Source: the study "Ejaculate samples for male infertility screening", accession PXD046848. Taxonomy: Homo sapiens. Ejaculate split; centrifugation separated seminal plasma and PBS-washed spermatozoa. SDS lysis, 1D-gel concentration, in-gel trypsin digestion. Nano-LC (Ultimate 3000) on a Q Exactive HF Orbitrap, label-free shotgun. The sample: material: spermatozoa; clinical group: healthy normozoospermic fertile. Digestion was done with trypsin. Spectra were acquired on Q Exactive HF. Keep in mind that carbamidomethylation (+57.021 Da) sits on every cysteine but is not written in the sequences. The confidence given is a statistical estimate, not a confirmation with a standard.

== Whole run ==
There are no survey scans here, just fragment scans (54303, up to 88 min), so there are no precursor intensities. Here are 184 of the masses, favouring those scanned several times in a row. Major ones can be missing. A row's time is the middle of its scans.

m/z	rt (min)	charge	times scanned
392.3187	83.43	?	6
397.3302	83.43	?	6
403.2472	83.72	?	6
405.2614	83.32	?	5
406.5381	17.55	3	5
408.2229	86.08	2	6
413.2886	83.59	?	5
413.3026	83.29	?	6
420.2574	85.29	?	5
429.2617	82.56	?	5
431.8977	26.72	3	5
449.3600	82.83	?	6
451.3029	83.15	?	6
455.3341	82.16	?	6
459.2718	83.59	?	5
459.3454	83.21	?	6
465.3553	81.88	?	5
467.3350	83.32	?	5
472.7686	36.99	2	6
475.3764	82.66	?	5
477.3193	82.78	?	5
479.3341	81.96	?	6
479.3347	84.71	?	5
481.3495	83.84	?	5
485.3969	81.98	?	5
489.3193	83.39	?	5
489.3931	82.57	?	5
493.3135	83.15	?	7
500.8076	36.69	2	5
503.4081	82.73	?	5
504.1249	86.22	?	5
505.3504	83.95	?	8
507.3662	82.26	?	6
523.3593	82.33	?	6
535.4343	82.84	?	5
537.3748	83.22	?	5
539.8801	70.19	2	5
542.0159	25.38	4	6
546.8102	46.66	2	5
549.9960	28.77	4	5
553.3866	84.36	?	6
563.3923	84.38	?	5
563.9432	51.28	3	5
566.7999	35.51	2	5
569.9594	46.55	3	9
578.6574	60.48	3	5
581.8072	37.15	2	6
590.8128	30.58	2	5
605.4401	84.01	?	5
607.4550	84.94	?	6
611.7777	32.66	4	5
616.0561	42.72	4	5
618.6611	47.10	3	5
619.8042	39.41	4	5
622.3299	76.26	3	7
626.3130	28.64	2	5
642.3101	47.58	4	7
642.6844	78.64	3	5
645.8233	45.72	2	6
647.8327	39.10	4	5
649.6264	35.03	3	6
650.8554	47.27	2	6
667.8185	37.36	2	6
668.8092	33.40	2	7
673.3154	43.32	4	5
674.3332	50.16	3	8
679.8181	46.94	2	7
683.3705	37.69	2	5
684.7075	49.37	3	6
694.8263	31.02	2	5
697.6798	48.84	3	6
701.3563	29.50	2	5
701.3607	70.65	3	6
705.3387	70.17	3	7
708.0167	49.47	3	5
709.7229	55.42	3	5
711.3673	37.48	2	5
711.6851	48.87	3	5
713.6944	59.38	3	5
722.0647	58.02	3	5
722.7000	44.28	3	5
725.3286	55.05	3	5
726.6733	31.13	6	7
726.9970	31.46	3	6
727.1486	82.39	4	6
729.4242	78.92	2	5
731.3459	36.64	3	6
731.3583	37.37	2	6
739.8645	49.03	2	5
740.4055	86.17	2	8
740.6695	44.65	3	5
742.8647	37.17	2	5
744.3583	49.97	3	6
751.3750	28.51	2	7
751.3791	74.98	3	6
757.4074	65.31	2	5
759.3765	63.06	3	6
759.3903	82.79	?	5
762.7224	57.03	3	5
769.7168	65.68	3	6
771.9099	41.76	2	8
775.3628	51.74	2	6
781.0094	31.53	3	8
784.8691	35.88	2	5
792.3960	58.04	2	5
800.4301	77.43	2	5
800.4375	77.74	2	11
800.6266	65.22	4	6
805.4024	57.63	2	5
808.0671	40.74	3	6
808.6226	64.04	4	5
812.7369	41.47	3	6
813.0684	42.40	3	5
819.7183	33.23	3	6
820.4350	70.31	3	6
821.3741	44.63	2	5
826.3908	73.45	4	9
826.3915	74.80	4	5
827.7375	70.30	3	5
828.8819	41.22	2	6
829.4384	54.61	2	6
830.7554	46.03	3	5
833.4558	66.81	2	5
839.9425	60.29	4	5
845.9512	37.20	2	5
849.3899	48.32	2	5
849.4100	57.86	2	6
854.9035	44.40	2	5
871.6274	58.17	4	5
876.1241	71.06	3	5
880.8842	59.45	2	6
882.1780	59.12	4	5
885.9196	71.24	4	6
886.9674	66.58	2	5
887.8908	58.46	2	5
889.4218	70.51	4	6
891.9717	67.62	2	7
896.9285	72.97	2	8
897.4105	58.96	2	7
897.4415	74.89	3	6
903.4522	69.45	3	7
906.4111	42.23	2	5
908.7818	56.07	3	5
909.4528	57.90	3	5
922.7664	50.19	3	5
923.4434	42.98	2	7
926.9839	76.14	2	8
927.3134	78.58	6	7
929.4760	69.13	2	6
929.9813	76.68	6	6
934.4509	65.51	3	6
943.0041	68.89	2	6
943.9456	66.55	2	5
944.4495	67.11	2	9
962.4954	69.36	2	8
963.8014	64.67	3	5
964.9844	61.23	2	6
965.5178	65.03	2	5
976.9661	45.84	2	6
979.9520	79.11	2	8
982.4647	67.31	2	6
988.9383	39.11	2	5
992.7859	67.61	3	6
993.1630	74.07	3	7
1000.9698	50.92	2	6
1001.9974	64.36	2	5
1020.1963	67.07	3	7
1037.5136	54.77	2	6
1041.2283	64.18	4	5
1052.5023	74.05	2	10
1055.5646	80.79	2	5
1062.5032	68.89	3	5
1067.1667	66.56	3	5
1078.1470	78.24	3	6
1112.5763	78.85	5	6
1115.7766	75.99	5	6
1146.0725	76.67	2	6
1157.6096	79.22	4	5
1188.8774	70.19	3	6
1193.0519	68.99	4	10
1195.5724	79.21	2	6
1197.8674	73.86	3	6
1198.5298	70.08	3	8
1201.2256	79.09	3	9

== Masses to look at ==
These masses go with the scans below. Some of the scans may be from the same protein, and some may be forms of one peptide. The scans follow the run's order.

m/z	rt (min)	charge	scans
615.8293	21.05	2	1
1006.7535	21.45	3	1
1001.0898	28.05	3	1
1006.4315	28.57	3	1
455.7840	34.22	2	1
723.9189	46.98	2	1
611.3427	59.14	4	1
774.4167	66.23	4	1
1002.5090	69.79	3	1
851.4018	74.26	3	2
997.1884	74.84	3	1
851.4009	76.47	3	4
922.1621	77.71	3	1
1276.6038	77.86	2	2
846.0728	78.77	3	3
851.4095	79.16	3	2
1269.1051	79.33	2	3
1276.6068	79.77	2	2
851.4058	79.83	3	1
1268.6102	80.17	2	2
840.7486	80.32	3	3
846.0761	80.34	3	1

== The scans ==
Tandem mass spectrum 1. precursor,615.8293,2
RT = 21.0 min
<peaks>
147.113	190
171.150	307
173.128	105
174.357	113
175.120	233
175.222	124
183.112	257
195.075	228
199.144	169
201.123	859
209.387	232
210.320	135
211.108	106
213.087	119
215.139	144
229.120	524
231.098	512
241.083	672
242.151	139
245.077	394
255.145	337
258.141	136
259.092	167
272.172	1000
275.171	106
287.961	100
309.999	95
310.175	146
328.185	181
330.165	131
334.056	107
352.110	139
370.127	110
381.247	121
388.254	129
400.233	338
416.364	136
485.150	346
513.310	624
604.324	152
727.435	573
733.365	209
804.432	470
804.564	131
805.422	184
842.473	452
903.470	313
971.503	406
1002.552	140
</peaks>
Peptide candidates:
  EVVVAESELQK, good, 90%
From: Protein DPCD (DPCD, Q9BVM2)
Ion assignments: y1 147.113, a2 201.123, b2-H2O 211.108, b2 229.120, y2-NH3 258.141, y2 275.171, b3-H2O 310.175, b3 328.185, int SEL 330.165, y3 388.254, y5 604.324, y6 733.365, y8 903.470, y9 1002.552

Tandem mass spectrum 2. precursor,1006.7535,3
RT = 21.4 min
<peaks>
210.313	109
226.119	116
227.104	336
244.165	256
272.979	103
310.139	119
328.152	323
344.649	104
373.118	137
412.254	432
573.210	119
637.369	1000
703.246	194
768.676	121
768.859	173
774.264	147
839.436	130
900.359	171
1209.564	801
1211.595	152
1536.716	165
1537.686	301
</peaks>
Peptide candidates:
  SVPCDSNEANEMM[+15.9949]PETPTGDSDPQPAPK with an M+1 precursor, speculative, 30%
  SVPCDSNEANEM[+15.9949]MPETPTGDSDPQPAPK with an M+1 precursor, speculative, 25%
From: Sperm protein associated with the nucleus on the X chromosome A (SPANXA1, Q9NS26), if the peptide is right
Ion assignments (first sequence): int PQ 226.119, int PE 227.104, y2 244.165, int PCD 373.118, y4 412.254, int PTGDSD 573.210, y6 637.369, y15²⁺ 768.859, y12 1209.564, y15 1536.716

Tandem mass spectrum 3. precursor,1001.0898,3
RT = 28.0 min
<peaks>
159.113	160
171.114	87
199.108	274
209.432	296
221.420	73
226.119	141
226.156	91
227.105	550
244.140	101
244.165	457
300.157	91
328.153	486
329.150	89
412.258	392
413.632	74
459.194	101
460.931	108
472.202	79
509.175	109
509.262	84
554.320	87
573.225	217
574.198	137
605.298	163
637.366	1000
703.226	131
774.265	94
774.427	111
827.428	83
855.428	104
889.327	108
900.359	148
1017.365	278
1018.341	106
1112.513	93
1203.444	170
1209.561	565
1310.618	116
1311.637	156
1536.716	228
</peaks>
Peptide candidates:
  SVPCDSNEANEMMPETPTGDSDPQPAPK, good, 90%
From: Sperm protein associated with the nucleus on the X chromosome A (SPANXA1, Q9NS26)
Ion assignments: a2 159.113, int TP-CO 171.114, int TP 199.108, int PQ 226.119, y2-H2O 226.156, y2 244.165, int TPT 300.157, y4 412.258, y12²⁺ 605.298, y6 637.366, b8 889.327, y11 1112.513, b11 1203.444, y12 1209.561, y13 1310.618, y15 1536.716

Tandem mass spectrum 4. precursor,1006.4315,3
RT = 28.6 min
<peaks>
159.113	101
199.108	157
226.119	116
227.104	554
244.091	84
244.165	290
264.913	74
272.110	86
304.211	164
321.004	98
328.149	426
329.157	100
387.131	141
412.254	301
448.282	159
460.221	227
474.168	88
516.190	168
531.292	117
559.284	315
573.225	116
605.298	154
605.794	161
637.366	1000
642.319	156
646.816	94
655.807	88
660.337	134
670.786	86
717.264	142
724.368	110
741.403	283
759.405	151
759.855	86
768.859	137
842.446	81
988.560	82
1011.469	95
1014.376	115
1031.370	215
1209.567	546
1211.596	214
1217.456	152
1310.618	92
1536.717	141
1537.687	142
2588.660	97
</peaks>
Peptide candidates:
  SVPCDSNEANEMM[+15.9949]PETPTGDSDPQPAPK, tentative, 45%
  SVPCDSNEANEM[+15.9949]MPETPTGDSDPQPAPK, tentative, 45%
From: Sperm protein associated with the nucleus on the X chromosome A (SPANXA1, Q9NS26)
Ion assignments (first sequence): a2 159.113, y2 244.165, int PET 328.149, y4 412.254, y6 637.366, y13-H2O²⁺ 646.816, y13²⁺ 655.807, y15-H2O²⁺ 759.855, y15²⁺ 768.859, y10 1011.469, y12 1209.567, y13 1310.618, y15 1536.717

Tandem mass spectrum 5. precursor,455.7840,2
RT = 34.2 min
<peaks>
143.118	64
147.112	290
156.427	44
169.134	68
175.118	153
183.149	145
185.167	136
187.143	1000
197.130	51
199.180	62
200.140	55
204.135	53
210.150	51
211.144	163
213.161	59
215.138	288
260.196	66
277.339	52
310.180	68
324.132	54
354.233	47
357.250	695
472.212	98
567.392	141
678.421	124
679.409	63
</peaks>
Peptide candidates:
  TLEPIPLK, firm, 99%
From: UBX domain-containing protein 11 (UBXN11, Q5T124)
Ion assignments: y1 147.112, int PI-CO 183.149, a2 187.143, b2-H2O 197.130, int PI 211.144, b2 215.138, y2 260.196, y3 357.250, y5 567.392, y6-H2O 678.421, y6-NH3 679.409

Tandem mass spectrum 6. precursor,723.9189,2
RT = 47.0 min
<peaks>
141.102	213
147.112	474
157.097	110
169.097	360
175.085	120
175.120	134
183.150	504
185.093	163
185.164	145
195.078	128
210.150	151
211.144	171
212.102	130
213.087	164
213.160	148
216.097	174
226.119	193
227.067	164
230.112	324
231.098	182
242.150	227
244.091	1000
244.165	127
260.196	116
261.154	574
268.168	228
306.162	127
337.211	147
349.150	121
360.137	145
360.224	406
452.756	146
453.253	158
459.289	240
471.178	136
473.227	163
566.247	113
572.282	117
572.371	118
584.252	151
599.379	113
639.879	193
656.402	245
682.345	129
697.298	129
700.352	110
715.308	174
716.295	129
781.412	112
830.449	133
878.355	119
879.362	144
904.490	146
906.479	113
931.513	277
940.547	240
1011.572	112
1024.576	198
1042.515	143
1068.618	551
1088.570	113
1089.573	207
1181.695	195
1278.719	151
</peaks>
Peptide candidates:
  PAPLGAGNLGPELIK, firm, 99%
From: Protein DPCD (DPCD, Q9BVM2)
Ion assignments: a2 141.102, y1 147.112, b2 169.097, int LGA 242.150, y2 260.196, int PLG 268.168, y5 599.379, y13²⁺ 639.879, y6 656.402, b10-H2O 830.449, y9 940.547, y10 1011.572, y11 1068.618, y12 1181.695, y13 1278.719

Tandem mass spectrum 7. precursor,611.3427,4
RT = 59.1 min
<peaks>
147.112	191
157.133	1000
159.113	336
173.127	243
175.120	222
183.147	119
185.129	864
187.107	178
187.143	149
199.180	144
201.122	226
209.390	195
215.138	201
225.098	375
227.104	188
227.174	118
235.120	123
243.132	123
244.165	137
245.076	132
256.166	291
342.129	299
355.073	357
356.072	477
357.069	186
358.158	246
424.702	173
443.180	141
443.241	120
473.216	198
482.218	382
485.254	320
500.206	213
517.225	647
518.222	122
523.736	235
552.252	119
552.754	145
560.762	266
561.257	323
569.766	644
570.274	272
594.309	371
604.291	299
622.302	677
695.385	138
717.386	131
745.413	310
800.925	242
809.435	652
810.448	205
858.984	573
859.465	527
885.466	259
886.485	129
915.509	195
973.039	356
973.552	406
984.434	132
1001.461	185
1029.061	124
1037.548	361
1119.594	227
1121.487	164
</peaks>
Peptide candidates:
  IAALEDLVQTLRPHPAEATLQR, firm, 99%
From: UBX domain-containing protein 11 (UBXN11, Q5T124)
Ion assignments: a2 157.133, y1 175.120, b2 185.129, b3 256.166, int LED 358.158, y8²⁺ 443.241, y6 717.386, y13²⁺ 745.413, y14-NH3²⁺ 800.925, y14²⁺ 809.435, y15²⁺ 858.984, y8 885.466, y16²⁺ 915.509, y17²⁺ 973.039, y18-NH3²⁺ 1029.061, y18²⁺ 1037.548, y10 1119.594

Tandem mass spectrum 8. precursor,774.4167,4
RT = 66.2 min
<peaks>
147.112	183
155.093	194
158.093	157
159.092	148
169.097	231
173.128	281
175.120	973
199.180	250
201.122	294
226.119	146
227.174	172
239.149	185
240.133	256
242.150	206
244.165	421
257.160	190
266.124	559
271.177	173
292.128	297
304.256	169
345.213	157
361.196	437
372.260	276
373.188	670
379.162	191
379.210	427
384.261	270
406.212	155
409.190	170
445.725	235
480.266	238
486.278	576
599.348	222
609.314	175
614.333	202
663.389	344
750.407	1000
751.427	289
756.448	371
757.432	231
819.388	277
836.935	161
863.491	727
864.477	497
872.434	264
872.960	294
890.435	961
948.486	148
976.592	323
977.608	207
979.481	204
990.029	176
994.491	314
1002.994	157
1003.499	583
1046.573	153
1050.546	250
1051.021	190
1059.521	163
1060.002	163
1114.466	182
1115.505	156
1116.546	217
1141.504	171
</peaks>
Peptide candidates:
  HQLPLDDALLSFAHANCTLIISYQKPK with an M+1 precursor, good, 95%
From: Protein DPCD (DPCD, Q9BVM2)
Ion assignments: y1 147.112, y4-NH3²⁺ 242.150, y2 244.165, b2 266.124, b3-H2O 361.196, y3 372.260, int SYQ 379.162, b3 379.210, b8²⁺ 445.725, y5 663.389, y6 750.407, b7 819.388, y14²⁺ 836.935, y7 863.491, b16²⁺ 872.434, b8 890.435, y8 976.592, b18²⁺ 1002.994, b18²⁺ 13C 1003.499, b19-NH3²⁺ 1051.021, b19²⁺ 1059.521

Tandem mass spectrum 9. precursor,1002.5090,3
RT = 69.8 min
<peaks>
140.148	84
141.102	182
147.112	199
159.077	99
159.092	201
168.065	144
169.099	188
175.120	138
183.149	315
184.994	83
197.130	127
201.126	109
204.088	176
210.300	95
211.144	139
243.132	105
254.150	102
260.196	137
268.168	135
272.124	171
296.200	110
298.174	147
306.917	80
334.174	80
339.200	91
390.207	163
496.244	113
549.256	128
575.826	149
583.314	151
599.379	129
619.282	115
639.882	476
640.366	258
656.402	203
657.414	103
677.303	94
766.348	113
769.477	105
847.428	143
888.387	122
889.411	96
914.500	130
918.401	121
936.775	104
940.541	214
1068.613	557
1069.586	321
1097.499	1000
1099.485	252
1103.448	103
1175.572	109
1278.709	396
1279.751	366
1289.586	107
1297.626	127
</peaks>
Relative to scan 6, this peptide measures about 1558.68 Da heavier. The peaks in common include that scan's y1, y2, y5, y6, y9, y11 and y13²⁺.
Peptide candidates:
  SALGAM[+15.9949]GQWQLEVGDPAPLGAGNLGPELIK, good, 90%
From: Protein DPCD (DPCD, Q9BVM2)
Ion assignments: y1 147.112, b2 159.077, imm. W 159.092, b3-H2O 254.150, y2 260.196, int VGD 272.124, int APLG 339.200, y5 599.379, y13²⁺ 639.882, y6 656.402, y7 769.477, b9 918.401, y9 940.541, y11 1068.613

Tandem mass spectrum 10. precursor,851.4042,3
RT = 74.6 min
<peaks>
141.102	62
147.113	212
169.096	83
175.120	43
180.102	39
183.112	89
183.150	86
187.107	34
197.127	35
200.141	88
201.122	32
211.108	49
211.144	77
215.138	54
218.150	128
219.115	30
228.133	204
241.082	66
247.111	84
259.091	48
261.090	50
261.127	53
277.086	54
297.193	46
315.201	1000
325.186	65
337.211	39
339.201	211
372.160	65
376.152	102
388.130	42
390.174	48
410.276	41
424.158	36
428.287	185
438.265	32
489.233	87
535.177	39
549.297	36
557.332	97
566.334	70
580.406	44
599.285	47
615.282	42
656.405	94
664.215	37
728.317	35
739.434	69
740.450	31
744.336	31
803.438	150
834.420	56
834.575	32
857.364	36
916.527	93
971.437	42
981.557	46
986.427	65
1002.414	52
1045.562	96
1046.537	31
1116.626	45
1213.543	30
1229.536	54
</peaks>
Peptide candidates:
  INPLQM[+15.9949]EEEEFMEIM[+15.9949]VEIPAK, tentative, 55%
  INPLQMEEEEFM[+15.9949]EIM[+15.9949]VEIPAK, tentative, 40%
From: Sperm protein associated with the nucleus on the X chromosome A (SPANXA1, Q9NS26) (or a close relative)
Ion assignments (first sequence): int PA-CO 141.102, y1 147.113, int PA 169.096, int PL-CO 183.150, a2 200.141, y2-NH3 201.122, b2-NH3 211.108, int PL 211.144, y2 218.150, int M[+15.9949]V-CO 219.115, b2 228.133, int EE-H2O 241.082, int M[+15.9949]V 247.111, int EE 259.091, int ME 261.090, int IM[+15.9949] 261.127, int M[+15.9949]E 277.086, a3 297.193, y3 315.201, b3 325.186, int PLQ 339.201, int M[+15.9949]VE 376.152, y4-H2O 410.276, y4 428.287, b4 438.265, b5-NH3 549.297, y5 557.332, b5 566.334, int PLQM[+15.9949]E 615.282, y6 656.405, y7-CH4SO 739.434, y7 803.438, y8 916.527, b8 971.437, y9-CH4SO 981.557, y9 1045.562, b10 1229.536

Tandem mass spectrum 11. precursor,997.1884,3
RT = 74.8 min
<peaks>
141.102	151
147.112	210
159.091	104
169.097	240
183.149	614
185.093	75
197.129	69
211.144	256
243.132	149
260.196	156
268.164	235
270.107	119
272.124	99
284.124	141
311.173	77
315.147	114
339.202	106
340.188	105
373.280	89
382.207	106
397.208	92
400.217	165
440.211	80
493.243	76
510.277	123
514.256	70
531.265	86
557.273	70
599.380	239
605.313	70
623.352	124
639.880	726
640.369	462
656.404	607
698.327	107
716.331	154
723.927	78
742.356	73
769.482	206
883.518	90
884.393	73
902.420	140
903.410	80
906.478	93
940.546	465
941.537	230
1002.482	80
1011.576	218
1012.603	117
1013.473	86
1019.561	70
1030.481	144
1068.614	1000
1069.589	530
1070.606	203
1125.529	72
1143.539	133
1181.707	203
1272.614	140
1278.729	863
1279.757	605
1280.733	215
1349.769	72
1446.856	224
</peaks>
Against scan 9, the neutral mass is about 15.96 Da lighter. Recurring here: scan 9's y1, y2, y5, y6, y7, y9, y11 and y13²⁺. Shifted by that mass: that scan's b9 to 902.420.
Peptide candidates:
  SALGAMGQWQLEVGDPAPLGAGNLGPELIK, firm, 99%
From: Protein DPCD (DPCD, Q9BVM2)
Ion assignments: int PA-CO 141.102, y1 147.112, imm. W 159.091, int PA 169.097, int PL-CO 183.149, int PL 211.144, int LE 243.132, y2 260.196, int PLG 268.164, int GDP 270.107, int VGD 272.124, int DPA 284.124, b4-H2O 311.173, int QW 315.147, int APLG 339.202, int PEL 340.188, y3 373.280, b5-H2O 382.207, int LGPE 397.208, b5 400.217, b6 531.265, int WQLE 557.273, y5 599.380, y13²⁺ 639.880, y6 656.404, b8-H2O 698.327, b8 716.331, y15²⁺ 723.927, y7 769.482, y8 883.518, b9-H2O 884.393, b9 902.420, y9 940.546, a10 1002.482, y10 1011.576, b10 1030.481, y11 1068.614, b11-H2O 1125.529, y12 1181.707, b12 1272.614, y13 1278.729, y14 1349.769, y15 1446.856

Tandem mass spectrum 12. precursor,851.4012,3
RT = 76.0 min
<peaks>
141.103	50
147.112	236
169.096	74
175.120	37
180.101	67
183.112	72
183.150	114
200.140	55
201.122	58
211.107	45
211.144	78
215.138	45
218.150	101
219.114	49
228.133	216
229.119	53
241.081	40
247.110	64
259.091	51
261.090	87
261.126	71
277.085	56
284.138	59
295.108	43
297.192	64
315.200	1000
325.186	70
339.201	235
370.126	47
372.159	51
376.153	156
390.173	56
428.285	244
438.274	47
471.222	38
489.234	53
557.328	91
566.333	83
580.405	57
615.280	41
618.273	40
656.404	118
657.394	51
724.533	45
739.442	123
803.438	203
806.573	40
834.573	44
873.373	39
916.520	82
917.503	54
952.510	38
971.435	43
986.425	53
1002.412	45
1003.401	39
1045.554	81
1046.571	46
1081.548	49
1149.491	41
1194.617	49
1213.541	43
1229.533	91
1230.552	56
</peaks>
Peptide candidates:
  INPLQM[+15.9949]EEEEFMEIM[+15.9949]VEIPAK, tentative, 55%
  INPLQMEEEEFM[+15.9949]EIM[+15.9949]VEIPAK, tentative, 40%
From: Sperm protein associated with the nucleus on the X chromosome A (SPANXA1, Q9NS26) (or a close relative)
Ion assignments (first sequence): int PA-CO 141.103, y1 147.112, int PA 169.096, int PL-CO 183.150, a2 200.140, y2-NH3 201.122, b2-NH3 211.107, int PL 211.144, y2 218.150, int M[+15.9949]V-CO 219.114, b2 228.133, int VE 229.119, int EE-H2O 241.081, int M[+15.9949]V 247.110, int EE 259.091, int ME 261.090, int IM[+15.9949] 261.126, int M[+15.9949]E 277.085, a3 297.192, y3 315.200, b3 325.186, int PLQ 339.201, int M[+15.9949]VE 376.153, y4 428.285, b4 438.274, int EIM[+15.9949]V 489.234, y5 557.328, b5 566.333, int PLQM[+15.9949]E 615.280, y6 656.404, y7 803.438, y8 916.520, b8 971.435, y9 1045.554, b10 1229.533

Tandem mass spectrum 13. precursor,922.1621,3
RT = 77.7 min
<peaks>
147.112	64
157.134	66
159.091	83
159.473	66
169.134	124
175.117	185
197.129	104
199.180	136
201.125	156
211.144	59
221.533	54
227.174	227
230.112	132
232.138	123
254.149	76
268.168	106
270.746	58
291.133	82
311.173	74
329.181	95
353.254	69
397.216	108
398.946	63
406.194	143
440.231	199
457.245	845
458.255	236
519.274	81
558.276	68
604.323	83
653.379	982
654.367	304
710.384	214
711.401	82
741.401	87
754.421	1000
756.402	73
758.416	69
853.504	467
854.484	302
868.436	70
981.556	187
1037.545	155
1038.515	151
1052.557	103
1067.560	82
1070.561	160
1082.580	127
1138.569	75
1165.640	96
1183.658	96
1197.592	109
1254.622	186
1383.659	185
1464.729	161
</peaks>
Peptide candidates:
  LLASLQDLSELVVEGDTQVTPVPGGAR, firm, 99%
From: UBX domain-containing protein 11 (UBXN11, Q5T124)
Ion assignments: y1 175.117, a2 199.180, b2 227.174, int TQ 230.112, int VPG 254.149, int SLQ 329.181, y5-NH3 440.231, y5 457.245, y7 653.379, b7 741.401, y8 754.421, y9 853.504, b8 854.484, y10 981.556, b10-H2O 1052.557, b10 1070.561, y11 1082.580, b11-H2O 1165.640, b11 1183.658, y12 1197.592, y13 1254.622, y14 1383.659, y15-H2O 1464.729

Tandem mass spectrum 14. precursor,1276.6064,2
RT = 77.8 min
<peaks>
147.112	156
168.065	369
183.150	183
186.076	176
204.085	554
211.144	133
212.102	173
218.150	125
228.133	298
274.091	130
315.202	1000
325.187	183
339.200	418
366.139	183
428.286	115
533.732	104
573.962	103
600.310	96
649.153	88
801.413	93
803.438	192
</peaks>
Peptide candidates:
  INPLQMEEEEFM[+15.9949]EIM[+15.9949]VEIPAK, tentative, 50%
  INPLQM[+15.9949]EEEEFMEIM[+15.9949]VEIPAK, speculative, 35%
From: Sperm protein associated with the nucleus on the X chromosome A (SPANXA1, Q9NS26) (or a close relative)
Ion assignments (first sequence): y1 147.112, int PL-CO 183.150, int PL 211.144, int NP 212.102, y2 218.150, b2 228.133, y3 315.202, b3 325.187, int PLQ 339.200, y4 428.286, y7 803.438

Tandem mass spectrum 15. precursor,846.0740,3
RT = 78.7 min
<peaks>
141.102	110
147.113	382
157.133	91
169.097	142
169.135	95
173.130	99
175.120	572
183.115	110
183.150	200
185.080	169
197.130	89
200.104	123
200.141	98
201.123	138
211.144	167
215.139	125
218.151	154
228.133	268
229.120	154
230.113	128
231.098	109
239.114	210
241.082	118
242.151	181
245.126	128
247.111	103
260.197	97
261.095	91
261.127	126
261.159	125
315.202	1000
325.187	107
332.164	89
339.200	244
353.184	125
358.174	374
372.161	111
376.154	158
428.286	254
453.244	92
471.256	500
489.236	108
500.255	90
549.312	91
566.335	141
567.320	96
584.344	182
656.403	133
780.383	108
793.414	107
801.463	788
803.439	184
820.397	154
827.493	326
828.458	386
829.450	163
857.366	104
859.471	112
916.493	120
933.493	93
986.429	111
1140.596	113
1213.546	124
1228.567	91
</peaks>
Peptide candidates:
  INPLQMEEEEFMEIM[+15.9949]VEIPAK, good, 95%
From: Sperm protein associated with the nucleus on the X chromosome A (SPANXA1, Q9NS26) (or a close relative)
Ion assignments: y1 147.113, a2 200.141, y2-NH3 201.123, y2 218.151, b2 228.133, y3 315.202, b3 325.187, int M[+15.9949]VE 376.154, y4 428.286, int NPLQ 453.244, int EIM[+15.9949]V 489.236, b5-NH3 549.312, b5 566.335, y6 656.403, y7 803.439, b10 1213.546

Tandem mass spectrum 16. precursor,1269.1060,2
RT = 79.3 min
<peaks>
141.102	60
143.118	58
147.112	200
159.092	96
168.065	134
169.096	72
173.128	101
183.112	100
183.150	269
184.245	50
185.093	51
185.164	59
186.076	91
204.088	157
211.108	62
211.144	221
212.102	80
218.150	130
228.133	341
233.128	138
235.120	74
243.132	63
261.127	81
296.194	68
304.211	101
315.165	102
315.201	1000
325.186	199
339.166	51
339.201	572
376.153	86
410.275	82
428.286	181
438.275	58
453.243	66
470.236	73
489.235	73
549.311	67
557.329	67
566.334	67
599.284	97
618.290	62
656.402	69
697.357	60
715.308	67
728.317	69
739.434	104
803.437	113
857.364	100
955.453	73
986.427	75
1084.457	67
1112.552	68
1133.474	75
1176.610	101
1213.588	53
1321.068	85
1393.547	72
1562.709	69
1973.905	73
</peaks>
Peptide candidates:
  INPLQMEEEEFMEIM[+15.9949]VEIPAK with an M+1 precursor, good, 90%
  INPLQMEEEEFM[+15.9949]EIMVEIPAK with an M+1 precursor, speculative, 5%
From: Sperm protein associated with the nucleus on the X chromosome A (SPANXA1, Q9NS26) (or a close relative)
Ion assignments (first sequence): y1 147.112, b2-NH3 211.108, y2 218.150, b2 228.133, y3 315.201, b3 325.186, int PLQ 339.201, int M[+15.9949]VE 376.153, y4-H2O 410.275, y4 428.286, b4 438.275, int NPLQ 453.243, int EIM[+15.9949]V 489.235, b5-NH3 549.311, y5 557.329, b5 566.334, int PLQME 599.284, y6 656.402, b6 697.357, y7-CH4SO 739.434, y7 803.437, b8 955.453, y10 1176.610

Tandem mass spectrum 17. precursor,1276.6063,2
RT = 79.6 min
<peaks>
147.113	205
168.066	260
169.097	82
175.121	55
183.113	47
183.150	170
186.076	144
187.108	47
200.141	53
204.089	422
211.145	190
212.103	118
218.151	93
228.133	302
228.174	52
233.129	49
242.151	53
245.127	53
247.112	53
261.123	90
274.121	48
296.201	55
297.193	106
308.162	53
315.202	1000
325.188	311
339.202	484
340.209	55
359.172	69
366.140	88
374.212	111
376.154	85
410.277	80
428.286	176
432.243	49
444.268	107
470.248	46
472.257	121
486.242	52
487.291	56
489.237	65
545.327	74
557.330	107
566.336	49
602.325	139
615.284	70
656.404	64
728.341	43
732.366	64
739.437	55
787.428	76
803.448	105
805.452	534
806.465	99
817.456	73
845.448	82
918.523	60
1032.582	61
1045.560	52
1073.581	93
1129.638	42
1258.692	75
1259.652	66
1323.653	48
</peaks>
Compared with scan 15, the neutral mass is about 16.00 Da heavier. Shared peaks include that scan's b3, b5, y1, y2, y3, y4, y6 and y7.
Peptide candidates:
  INPLQM[+15.9949]EEEEFMEIM[+15.9949]VEIPAK, fair, 75%
  INPLQMEEEEFM[+15.9949]EIM[+15.9949]VEIPAK, speculative, 15%
  INPLQM[+15.9949]EEEEFM[+15.9949]EIMVEIPAK, speculative, 5%
From: Sperm protein associated with the nucleus on the X chromosome A (SPANXA1, Q9NS26) (or a close relative)
Ion assignments (first sequence): y1 147.113, a2 200.141, y2 218.151, b2 228.133, a3 297.193, b3-NH3 308.162, y3 315.202, b3 325.188, int PLQ 339.202, int M[+15.9949]VE 376.154, y4-H2O 410.277, y4 428.286, int PLQM[+15.9949] 486.242, int EIM[+15.9949]V 489.237, y5 557.330, b5 566.336, int PLQM[+15.9949]E 615.284, y6 656.404, y7-CH4SO 739.437, y7 803.448, y9 1045.560, y11 1323.653

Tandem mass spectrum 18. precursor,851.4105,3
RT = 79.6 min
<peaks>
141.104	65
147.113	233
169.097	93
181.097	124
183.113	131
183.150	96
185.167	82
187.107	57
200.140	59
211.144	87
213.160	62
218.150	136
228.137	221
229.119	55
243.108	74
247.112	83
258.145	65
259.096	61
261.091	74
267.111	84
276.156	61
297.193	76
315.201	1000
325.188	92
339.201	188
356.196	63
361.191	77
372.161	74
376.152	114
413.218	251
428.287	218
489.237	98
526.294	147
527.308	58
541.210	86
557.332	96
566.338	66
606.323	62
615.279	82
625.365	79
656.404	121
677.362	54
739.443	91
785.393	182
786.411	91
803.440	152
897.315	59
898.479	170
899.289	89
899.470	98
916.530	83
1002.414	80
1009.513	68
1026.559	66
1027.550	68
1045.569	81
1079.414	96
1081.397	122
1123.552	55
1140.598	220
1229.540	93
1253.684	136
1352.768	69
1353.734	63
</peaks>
Relative to scan 15, this peptide measures about 16.01 Da heavier. Recurring here: that scan's b3, b5, y1, y2, y3, y4, y6 and y7. Shifted by that mass: that scan's b10 to 1229.540.
Peptide candidates:
  INPLQM[+15.9949]EEEEFMEIM[+15.9949]VEIPAK, fair, 80%
  INPLQMEEEEFM[+15.9949]EIM[+15.9949]VEIPAK, speculative, 10%
From: Sperm protein associated with the nucleus on the X chromosome A (SPANXA1, Q9NS26) (or a close relative)
Ion assignments (first sequence): y1 147.113, a2 200.140, y2 218.150, b2 228.137, a3 297.193, y3 315.201, b3 325.188, y4 428.287, int EIM[+15.9949]V 489.237, y5 557.332, b5 566.338, y6 656.404, y7-CH4SO 739.443, y7-NH3 786.411, y7 803.440, y8 916.530, y9-H2O 1027.550, y9 1045.569, b10 1229.540

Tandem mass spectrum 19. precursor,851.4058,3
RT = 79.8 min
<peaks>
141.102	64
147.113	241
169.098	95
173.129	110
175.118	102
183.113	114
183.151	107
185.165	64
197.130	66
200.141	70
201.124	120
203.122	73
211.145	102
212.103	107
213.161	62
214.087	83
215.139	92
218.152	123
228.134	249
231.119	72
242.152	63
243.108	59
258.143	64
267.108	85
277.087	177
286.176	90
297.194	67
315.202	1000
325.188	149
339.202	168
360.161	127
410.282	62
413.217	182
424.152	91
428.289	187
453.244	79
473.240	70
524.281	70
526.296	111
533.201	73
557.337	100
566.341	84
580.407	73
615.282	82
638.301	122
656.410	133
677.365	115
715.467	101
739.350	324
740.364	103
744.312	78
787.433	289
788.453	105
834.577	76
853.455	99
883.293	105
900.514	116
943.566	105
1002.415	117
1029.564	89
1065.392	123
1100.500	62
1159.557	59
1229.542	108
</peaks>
Relative to scan 15, this peptide measures about 16.00 Da heavier. The peaks in common include scan 15's b2, b3, b5, y1, y2, y3, y4 and y6. Shifted by that mass: that scan's b10 to 1229.542.
Peptide candidates:
  INPLQM[+15.9949]EEEEFM[+15.9949]EIMVEIPAK, firm, 99%
From: Sperm protein associated with the nucleus on the X chromosome A (SPANXA1, Q9NS26) (or a close relative)
Ion assignments: int PA-CO 141.102, y1 147.113, int PA 169.098, int PL-CO 183.151, a2 200.141, y2-NH3 201.124, int MV-CO 203.122, int PL 211.145, int NP 212.103, y2 218.152, b2 228.134, int MV 231.119, int LQ 242.152, int M[+15.9949]E 277.087, a3 297.194, y3 315.202, b3 325.188, int PLQ 339.202, int MVE 360.161, y4 428.289, int NPLQ 453.244, y5 557.337, b5 566.341, int PLQM[+15.9949]E 615.282, y6 656.410, y7 787.433, y8 900.514, y9 1029.564, b9 1100.500, y10-NH3 1159.557, b10 1229.542

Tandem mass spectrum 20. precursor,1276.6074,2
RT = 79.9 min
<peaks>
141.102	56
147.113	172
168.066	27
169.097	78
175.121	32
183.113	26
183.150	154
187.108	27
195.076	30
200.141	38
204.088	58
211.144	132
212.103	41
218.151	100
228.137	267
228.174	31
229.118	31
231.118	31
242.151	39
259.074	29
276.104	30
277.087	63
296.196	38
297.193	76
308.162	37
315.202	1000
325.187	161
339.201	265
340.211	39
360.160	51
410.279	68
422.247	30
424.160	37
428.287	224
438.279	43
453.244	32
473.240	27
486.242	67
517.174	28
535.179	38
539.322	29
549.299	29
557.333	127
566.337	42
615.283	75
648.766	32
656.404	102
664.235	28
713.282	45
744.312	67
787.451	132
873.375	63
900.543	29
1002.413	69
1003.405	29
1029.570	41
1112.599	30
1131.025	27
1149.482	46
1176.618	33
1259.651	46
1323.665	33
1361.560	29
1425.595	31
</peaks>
Same neutral mass as scan 19, at another charge and at about the same time. The peaks in common include scan 19's y1, y2, y3, y4, y5, y6, y7 and y9.
Peptide candidates:
  INPLQM[+15.9949]EEEEFM[+15.9949]EIMVEIPAK, firm, 99%
From: Sperm protein associated with the nucleus on the X chromosome A (SPANXA1, Q9NS26) (or a close relative)
Ion assignments: int PA-CO 141.102, y1 147.113, int PA 169.097, int PL-CO 183.150, a2 200.141, int PL 211.144, int NP 212.103, y2 218.151, b2 228.137, int VE 229.118, int MV 231.118, int LQ 242.151, int M[+15.9949]E-H2O 259.074, int QM[+15.9949] 276.104, int M[+15.9949]E 277.087, a3 297.193, b3-NH3 308.162, y3 315.202, b3 325.187, int MVE 360.160, y4-H2O 410.279, y4 428.287, b4 438.279, int PLQM[+15.9949] 486.242, y5-H2O 539.322, b5-NH3 549.299, y5 557.333, b5 566.337, int PLQM[+15.9949]E 615.283, y6 656.404, y7 787.451, y8 900.543, y9 1029.570, y10 1176.618, y11 1323.665

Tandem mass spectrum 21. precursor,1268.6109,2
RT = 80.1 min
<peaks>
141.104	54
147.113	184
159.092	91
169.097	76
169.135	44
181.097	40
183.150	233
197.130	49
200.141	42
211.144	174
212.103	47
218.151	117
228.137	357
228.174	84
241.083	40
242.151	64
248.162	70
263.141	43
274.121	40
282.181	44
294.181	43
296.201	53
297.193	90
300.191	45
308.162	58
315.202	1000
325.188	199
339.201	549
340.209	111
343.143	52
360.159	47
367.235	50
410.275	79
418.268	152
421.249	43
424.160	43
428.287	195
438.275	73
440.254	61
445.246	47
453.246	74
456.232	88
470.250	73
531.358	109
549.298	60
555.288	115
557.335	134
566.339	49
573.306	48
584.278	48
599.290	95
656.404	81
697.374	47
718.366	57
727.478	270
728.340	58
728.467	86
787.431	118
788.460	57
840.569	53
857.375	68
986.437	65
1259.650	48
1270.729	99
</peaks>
Same neutral mass as scan 15, in a different charge state. A modification may sit on another residue here, which would move the fragments between the two sites. Recurring here: that scan's b2, b3, b5, y1, y2, y3, y4 and y6.
Peptide candidates:
  INPLQMEEEEFM[+15.9949]EIMVEIPAK, good, 85%
  INPLQMEEEEFMEIM[+15.9949]VEIPAK, speculative, 10%
From: Sperm protein associated with the nucleus on the X chromosome A (SPANXA1, Q9NS26) (or a close relative)
Ion assignments (first sequence): int PA-CO 141.104, y1 147.113, int PA 169.097, int PL-CO 183.150, a2 200.141, int PL 211.144, int NP 212.103, y2 218.151, b2 228.137, int LQ 242.151, int IPA 282.181, a3 297.193, b3-NH3 308.162, y3 315.202, b3 325.188, int MVE 360.159, y4-H2O 410.275, b4-NH3 421.249, y4 428.287, b4 438.275, int NPLQ 453.246, b5-NH3 549.298, y5 557.335, b5 566.339, int PLQME 599.290, y6 656.404, b6 697.374, y7 787.431

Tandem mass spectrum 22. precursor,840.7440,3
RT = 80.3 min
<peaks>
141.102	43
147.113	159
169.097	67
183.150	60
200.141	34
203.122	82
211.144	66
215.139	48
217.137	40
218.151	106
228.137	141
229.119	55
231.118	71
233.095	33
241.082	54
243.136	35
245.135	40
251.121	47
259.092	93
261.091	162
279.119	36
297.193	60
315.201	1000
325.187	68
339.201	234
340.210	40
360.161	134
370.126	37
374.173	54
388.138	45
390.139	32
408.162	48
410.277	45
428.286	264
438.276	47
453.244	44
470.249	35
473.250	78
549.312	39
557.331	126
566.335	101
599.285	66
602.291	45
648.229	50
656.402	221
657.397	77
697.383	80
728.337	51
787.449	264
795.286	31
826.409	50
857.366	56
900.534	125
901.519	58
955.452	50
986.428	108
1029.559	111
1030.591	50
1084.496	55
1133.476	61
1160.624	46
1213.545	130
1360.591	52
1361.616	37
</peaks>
Compared with scan 15, this peptide measures about 15.99 Da lighter. Recurring here: scan 15's b3, b5, b10, y1, y2, y3, y4 and y6. Shifted by that mass: scan 15's y7 to 787.449.
Peptide candidates:
  INPLQMEEEEFMEIMVEIPAK, firm, 99%
From: Sperm protein associated with the nucleus on the X chromosome A (SPANXA1, Q9NS26) (or a close relative)
Ion assignments: int PA-CO 141.102, y1 147.113, int PA 169.097, int PL-CO 183.150, a2 200.141, int MV-CO 203.122, int PL 211.144, int EI-CO 215.139, int IM-CO 217.137, y2 218.151, b2 228.137, int VE 229.119, int MV 231.118, int ME-CO 233.095, int EE-H2O 241.082, int EI 243.136, int IM 245.135, int FM-CO 251.121, int EE 259.092, int ME 261.091, int FM 279.119, a3 297.193, y3 315.201, b3 325.187, int PLQ 339.201, int MVE 360.161, int EEE-H2O 370.126, int MEI 374.173, int EEE 388.138, int EFM 408.162, y4-H2O 410.277, y4 428.286, b4 438.276, int NPLQ 453.244, b5-NH3 549.312, y5 557.331, b5 566.335, int PLQME 599.285, y6 656.402, b6 697.383, y7 787.449, b7 826.409, y8 900.534, b8 955.452, y9 1029.559, b9 1084.496, y10 1160.624, b10 1213.545, b11 1360.591

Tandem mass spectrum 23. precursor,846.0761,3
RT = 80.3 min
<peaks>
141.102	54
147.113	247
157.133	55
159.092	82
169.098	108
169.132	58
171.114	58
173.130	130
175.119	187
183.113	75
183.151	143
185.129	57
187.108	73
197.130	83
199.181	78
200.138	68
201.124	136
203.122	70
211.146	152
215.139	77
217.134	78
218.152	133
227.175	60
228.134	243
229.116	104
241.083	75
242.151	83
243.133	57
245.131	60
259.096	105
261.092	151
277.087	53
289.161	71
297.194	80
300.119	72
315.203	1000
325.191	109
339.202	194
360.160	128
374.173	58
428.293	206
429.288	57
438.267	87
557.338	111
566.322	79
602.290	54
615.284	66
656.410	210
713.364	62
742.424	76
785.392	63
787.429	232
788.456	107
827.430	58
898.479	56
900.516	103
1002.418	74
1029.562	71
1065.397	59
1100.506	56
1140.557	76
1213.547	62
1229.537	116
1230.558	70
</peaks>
Same neutral mass as scan 21, in a different charge state and at about the same time. A modification may sit on another residue here, which would move the fragments between the two sites. Recurring here: that scan's b4, y1, y2, y3, y4, y5, y6 and y7.
Peptide candidates:
  INPLQM[+15.9949]EEEEFMEIMVEIPAK, good, 90%
  INPLQMEEEEFM[+15.9949]EIMVEIPAK, speculative, 5%
From: Sperm protein associated with the nucleus on the X chromosome A (SPANXA1, Q9NS26) (or a close relative)
Ion assignments (first sequence): int PA-CO 141.102, y1 147.113, int PA 169.098, int PL-CO 183.151, a2 200.138, y2-NH3 201.124, int PL 211.146, int EI-CO 215.139, y2 218.152, b2 228.134, int VE 229.116, int LQ 242.151, int EI 243.133, int IM 245.131, int ME 261.092, int M[+15.9949]E 277.087, a3 297.194, y3 315.203, b3 325.191, int PLQ 339.202, int MVE 360.160, int MEI 374.173, y4 428.293, b4 438.267, y5 557.338, b5 566.322, int PLQM[+15.9949]E 615.284, y6 656.410, b6 713.364, y7 787.429, y8 900.516, y9 1029.562, b9 1100.506, b10 1229.537

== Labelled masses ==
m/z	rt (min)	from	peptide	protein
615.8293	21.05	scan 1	EVVVAESELQK	DPCD
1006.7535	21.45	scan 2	SVPCDSNEANEMM[+15.9949]PETPTGDSDPQPAPK with an M+1 precursor (only a guess)	SPANXA1, if the peptide is right
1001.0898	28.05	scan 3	SVPCDSNEANEMMPETPTGDSDPQPAPK	SPANXA1
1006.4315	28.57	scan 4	SVPCDSNEANEMM[+15.9949]PETPTGDSDPQPAPK (site uncertain)	SPANXA1
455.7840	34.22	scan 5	TLEPIPLK	UBXN11
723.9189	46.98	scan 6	PAPLGAGNLGPELIK	DPCD
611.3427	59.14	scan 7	IAALEDLVQTLRPHPAEATLQR	UBXN11
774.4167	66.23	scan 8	HQLPLDDALLSFAHANCTLIISYQKPK with an M+1 precursor	DPCD
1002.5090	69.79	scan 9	SALGAM[+15.9949]GQWQLEVGDPAPLGAGNLGPELIK	DPCD
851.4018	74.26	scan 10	INPLQM[+15.9949]EEEEFMEIM[+15.9949]VEIPAK (site uncertain)	SPANXA1 (or a close relative)
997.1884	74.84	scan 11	SALGAMGQWQLEVGDPAPLGAGNLGPELIK	DPCD
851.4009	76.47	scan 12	INPLQM[+15.9949]EEEEFMEIM[+15.9949]VEIPAK (site uncertain)	SPANXA1 (or a close relative)
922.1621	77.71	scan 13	LLASLQDLSELVVEGDTQVTPVPGGAR	UBXN11
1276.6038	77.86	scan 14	INPLQMEEEEFM[+15.9949]EIM[+15.9949]VEIPAK (site uncertain)	SPANXA1 (or a close relative)
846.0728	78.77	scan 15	INPLQMEEEEFMEIM[+15.9949]VEIPAK	SPANXA1 (or a close relative)
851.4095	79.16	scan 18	INPLQM[+15.9949]EEEEFMEIM[+15.9949]VEIPAK (site uncertain)	SPANXA1 (or a close relative)
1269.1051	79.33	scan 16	INPLQMEEEEFMEIM[+15.9949]VEIPAK with an M+1 precursor (site uncertain)	SPANXA1 (or a close relative)
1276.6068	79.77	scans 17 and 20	INPLQM[+15.9949]EEEEFM[+15.9949]EIMVEIPAK	SPANXA1 (or a close relative)
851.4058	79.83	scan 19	INPLQM[+15.9949]EEEEFM[+15.9949]EIMVEIPAK	SPANXA1 (or a close relative)
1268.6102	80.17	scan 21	INPLQMEEEEFM[+15.9949]EIMVEIPAK (site uncertain)	SPANXA1 (or a close relative)
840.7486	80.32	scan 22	INPLQMEEEEFMEIMVEIPAK	SPANXA1 (or a close relative)
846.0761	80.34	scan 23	INPLQM[+15.9949]EEEEFMEIMVEIPAK (site uncertain)	SPANXA1 (or a close relative)

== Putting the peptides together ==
- Scans 1, 6, 8, 9 and 11: 4 peptides of Protein DPCD (DPCD, Q9BVM2). These scans cover residues 56-85 and 148-185 of its 203 residues.
- Scans 3, 4, 10, 12, 14, 15, 16, 17, 18, 19, 20, 21, 22 and 23: 2 peptides of Sperm protein associated with the nucleus on the X chromosome A (SPANXA1, Q9NS26). These scans cover residues 13-40 and 77-97 of its 97 residues. 1 of the peptides could also come from a close relative. Scan 2 may belong here too.
- Scans 5, 7 and 13: 3 peptides of UBX domain-containing protein 11 (UBXN11, Q5T124). These scans cover residues 104-125, 200-226 and 229-236 of its 520 residues.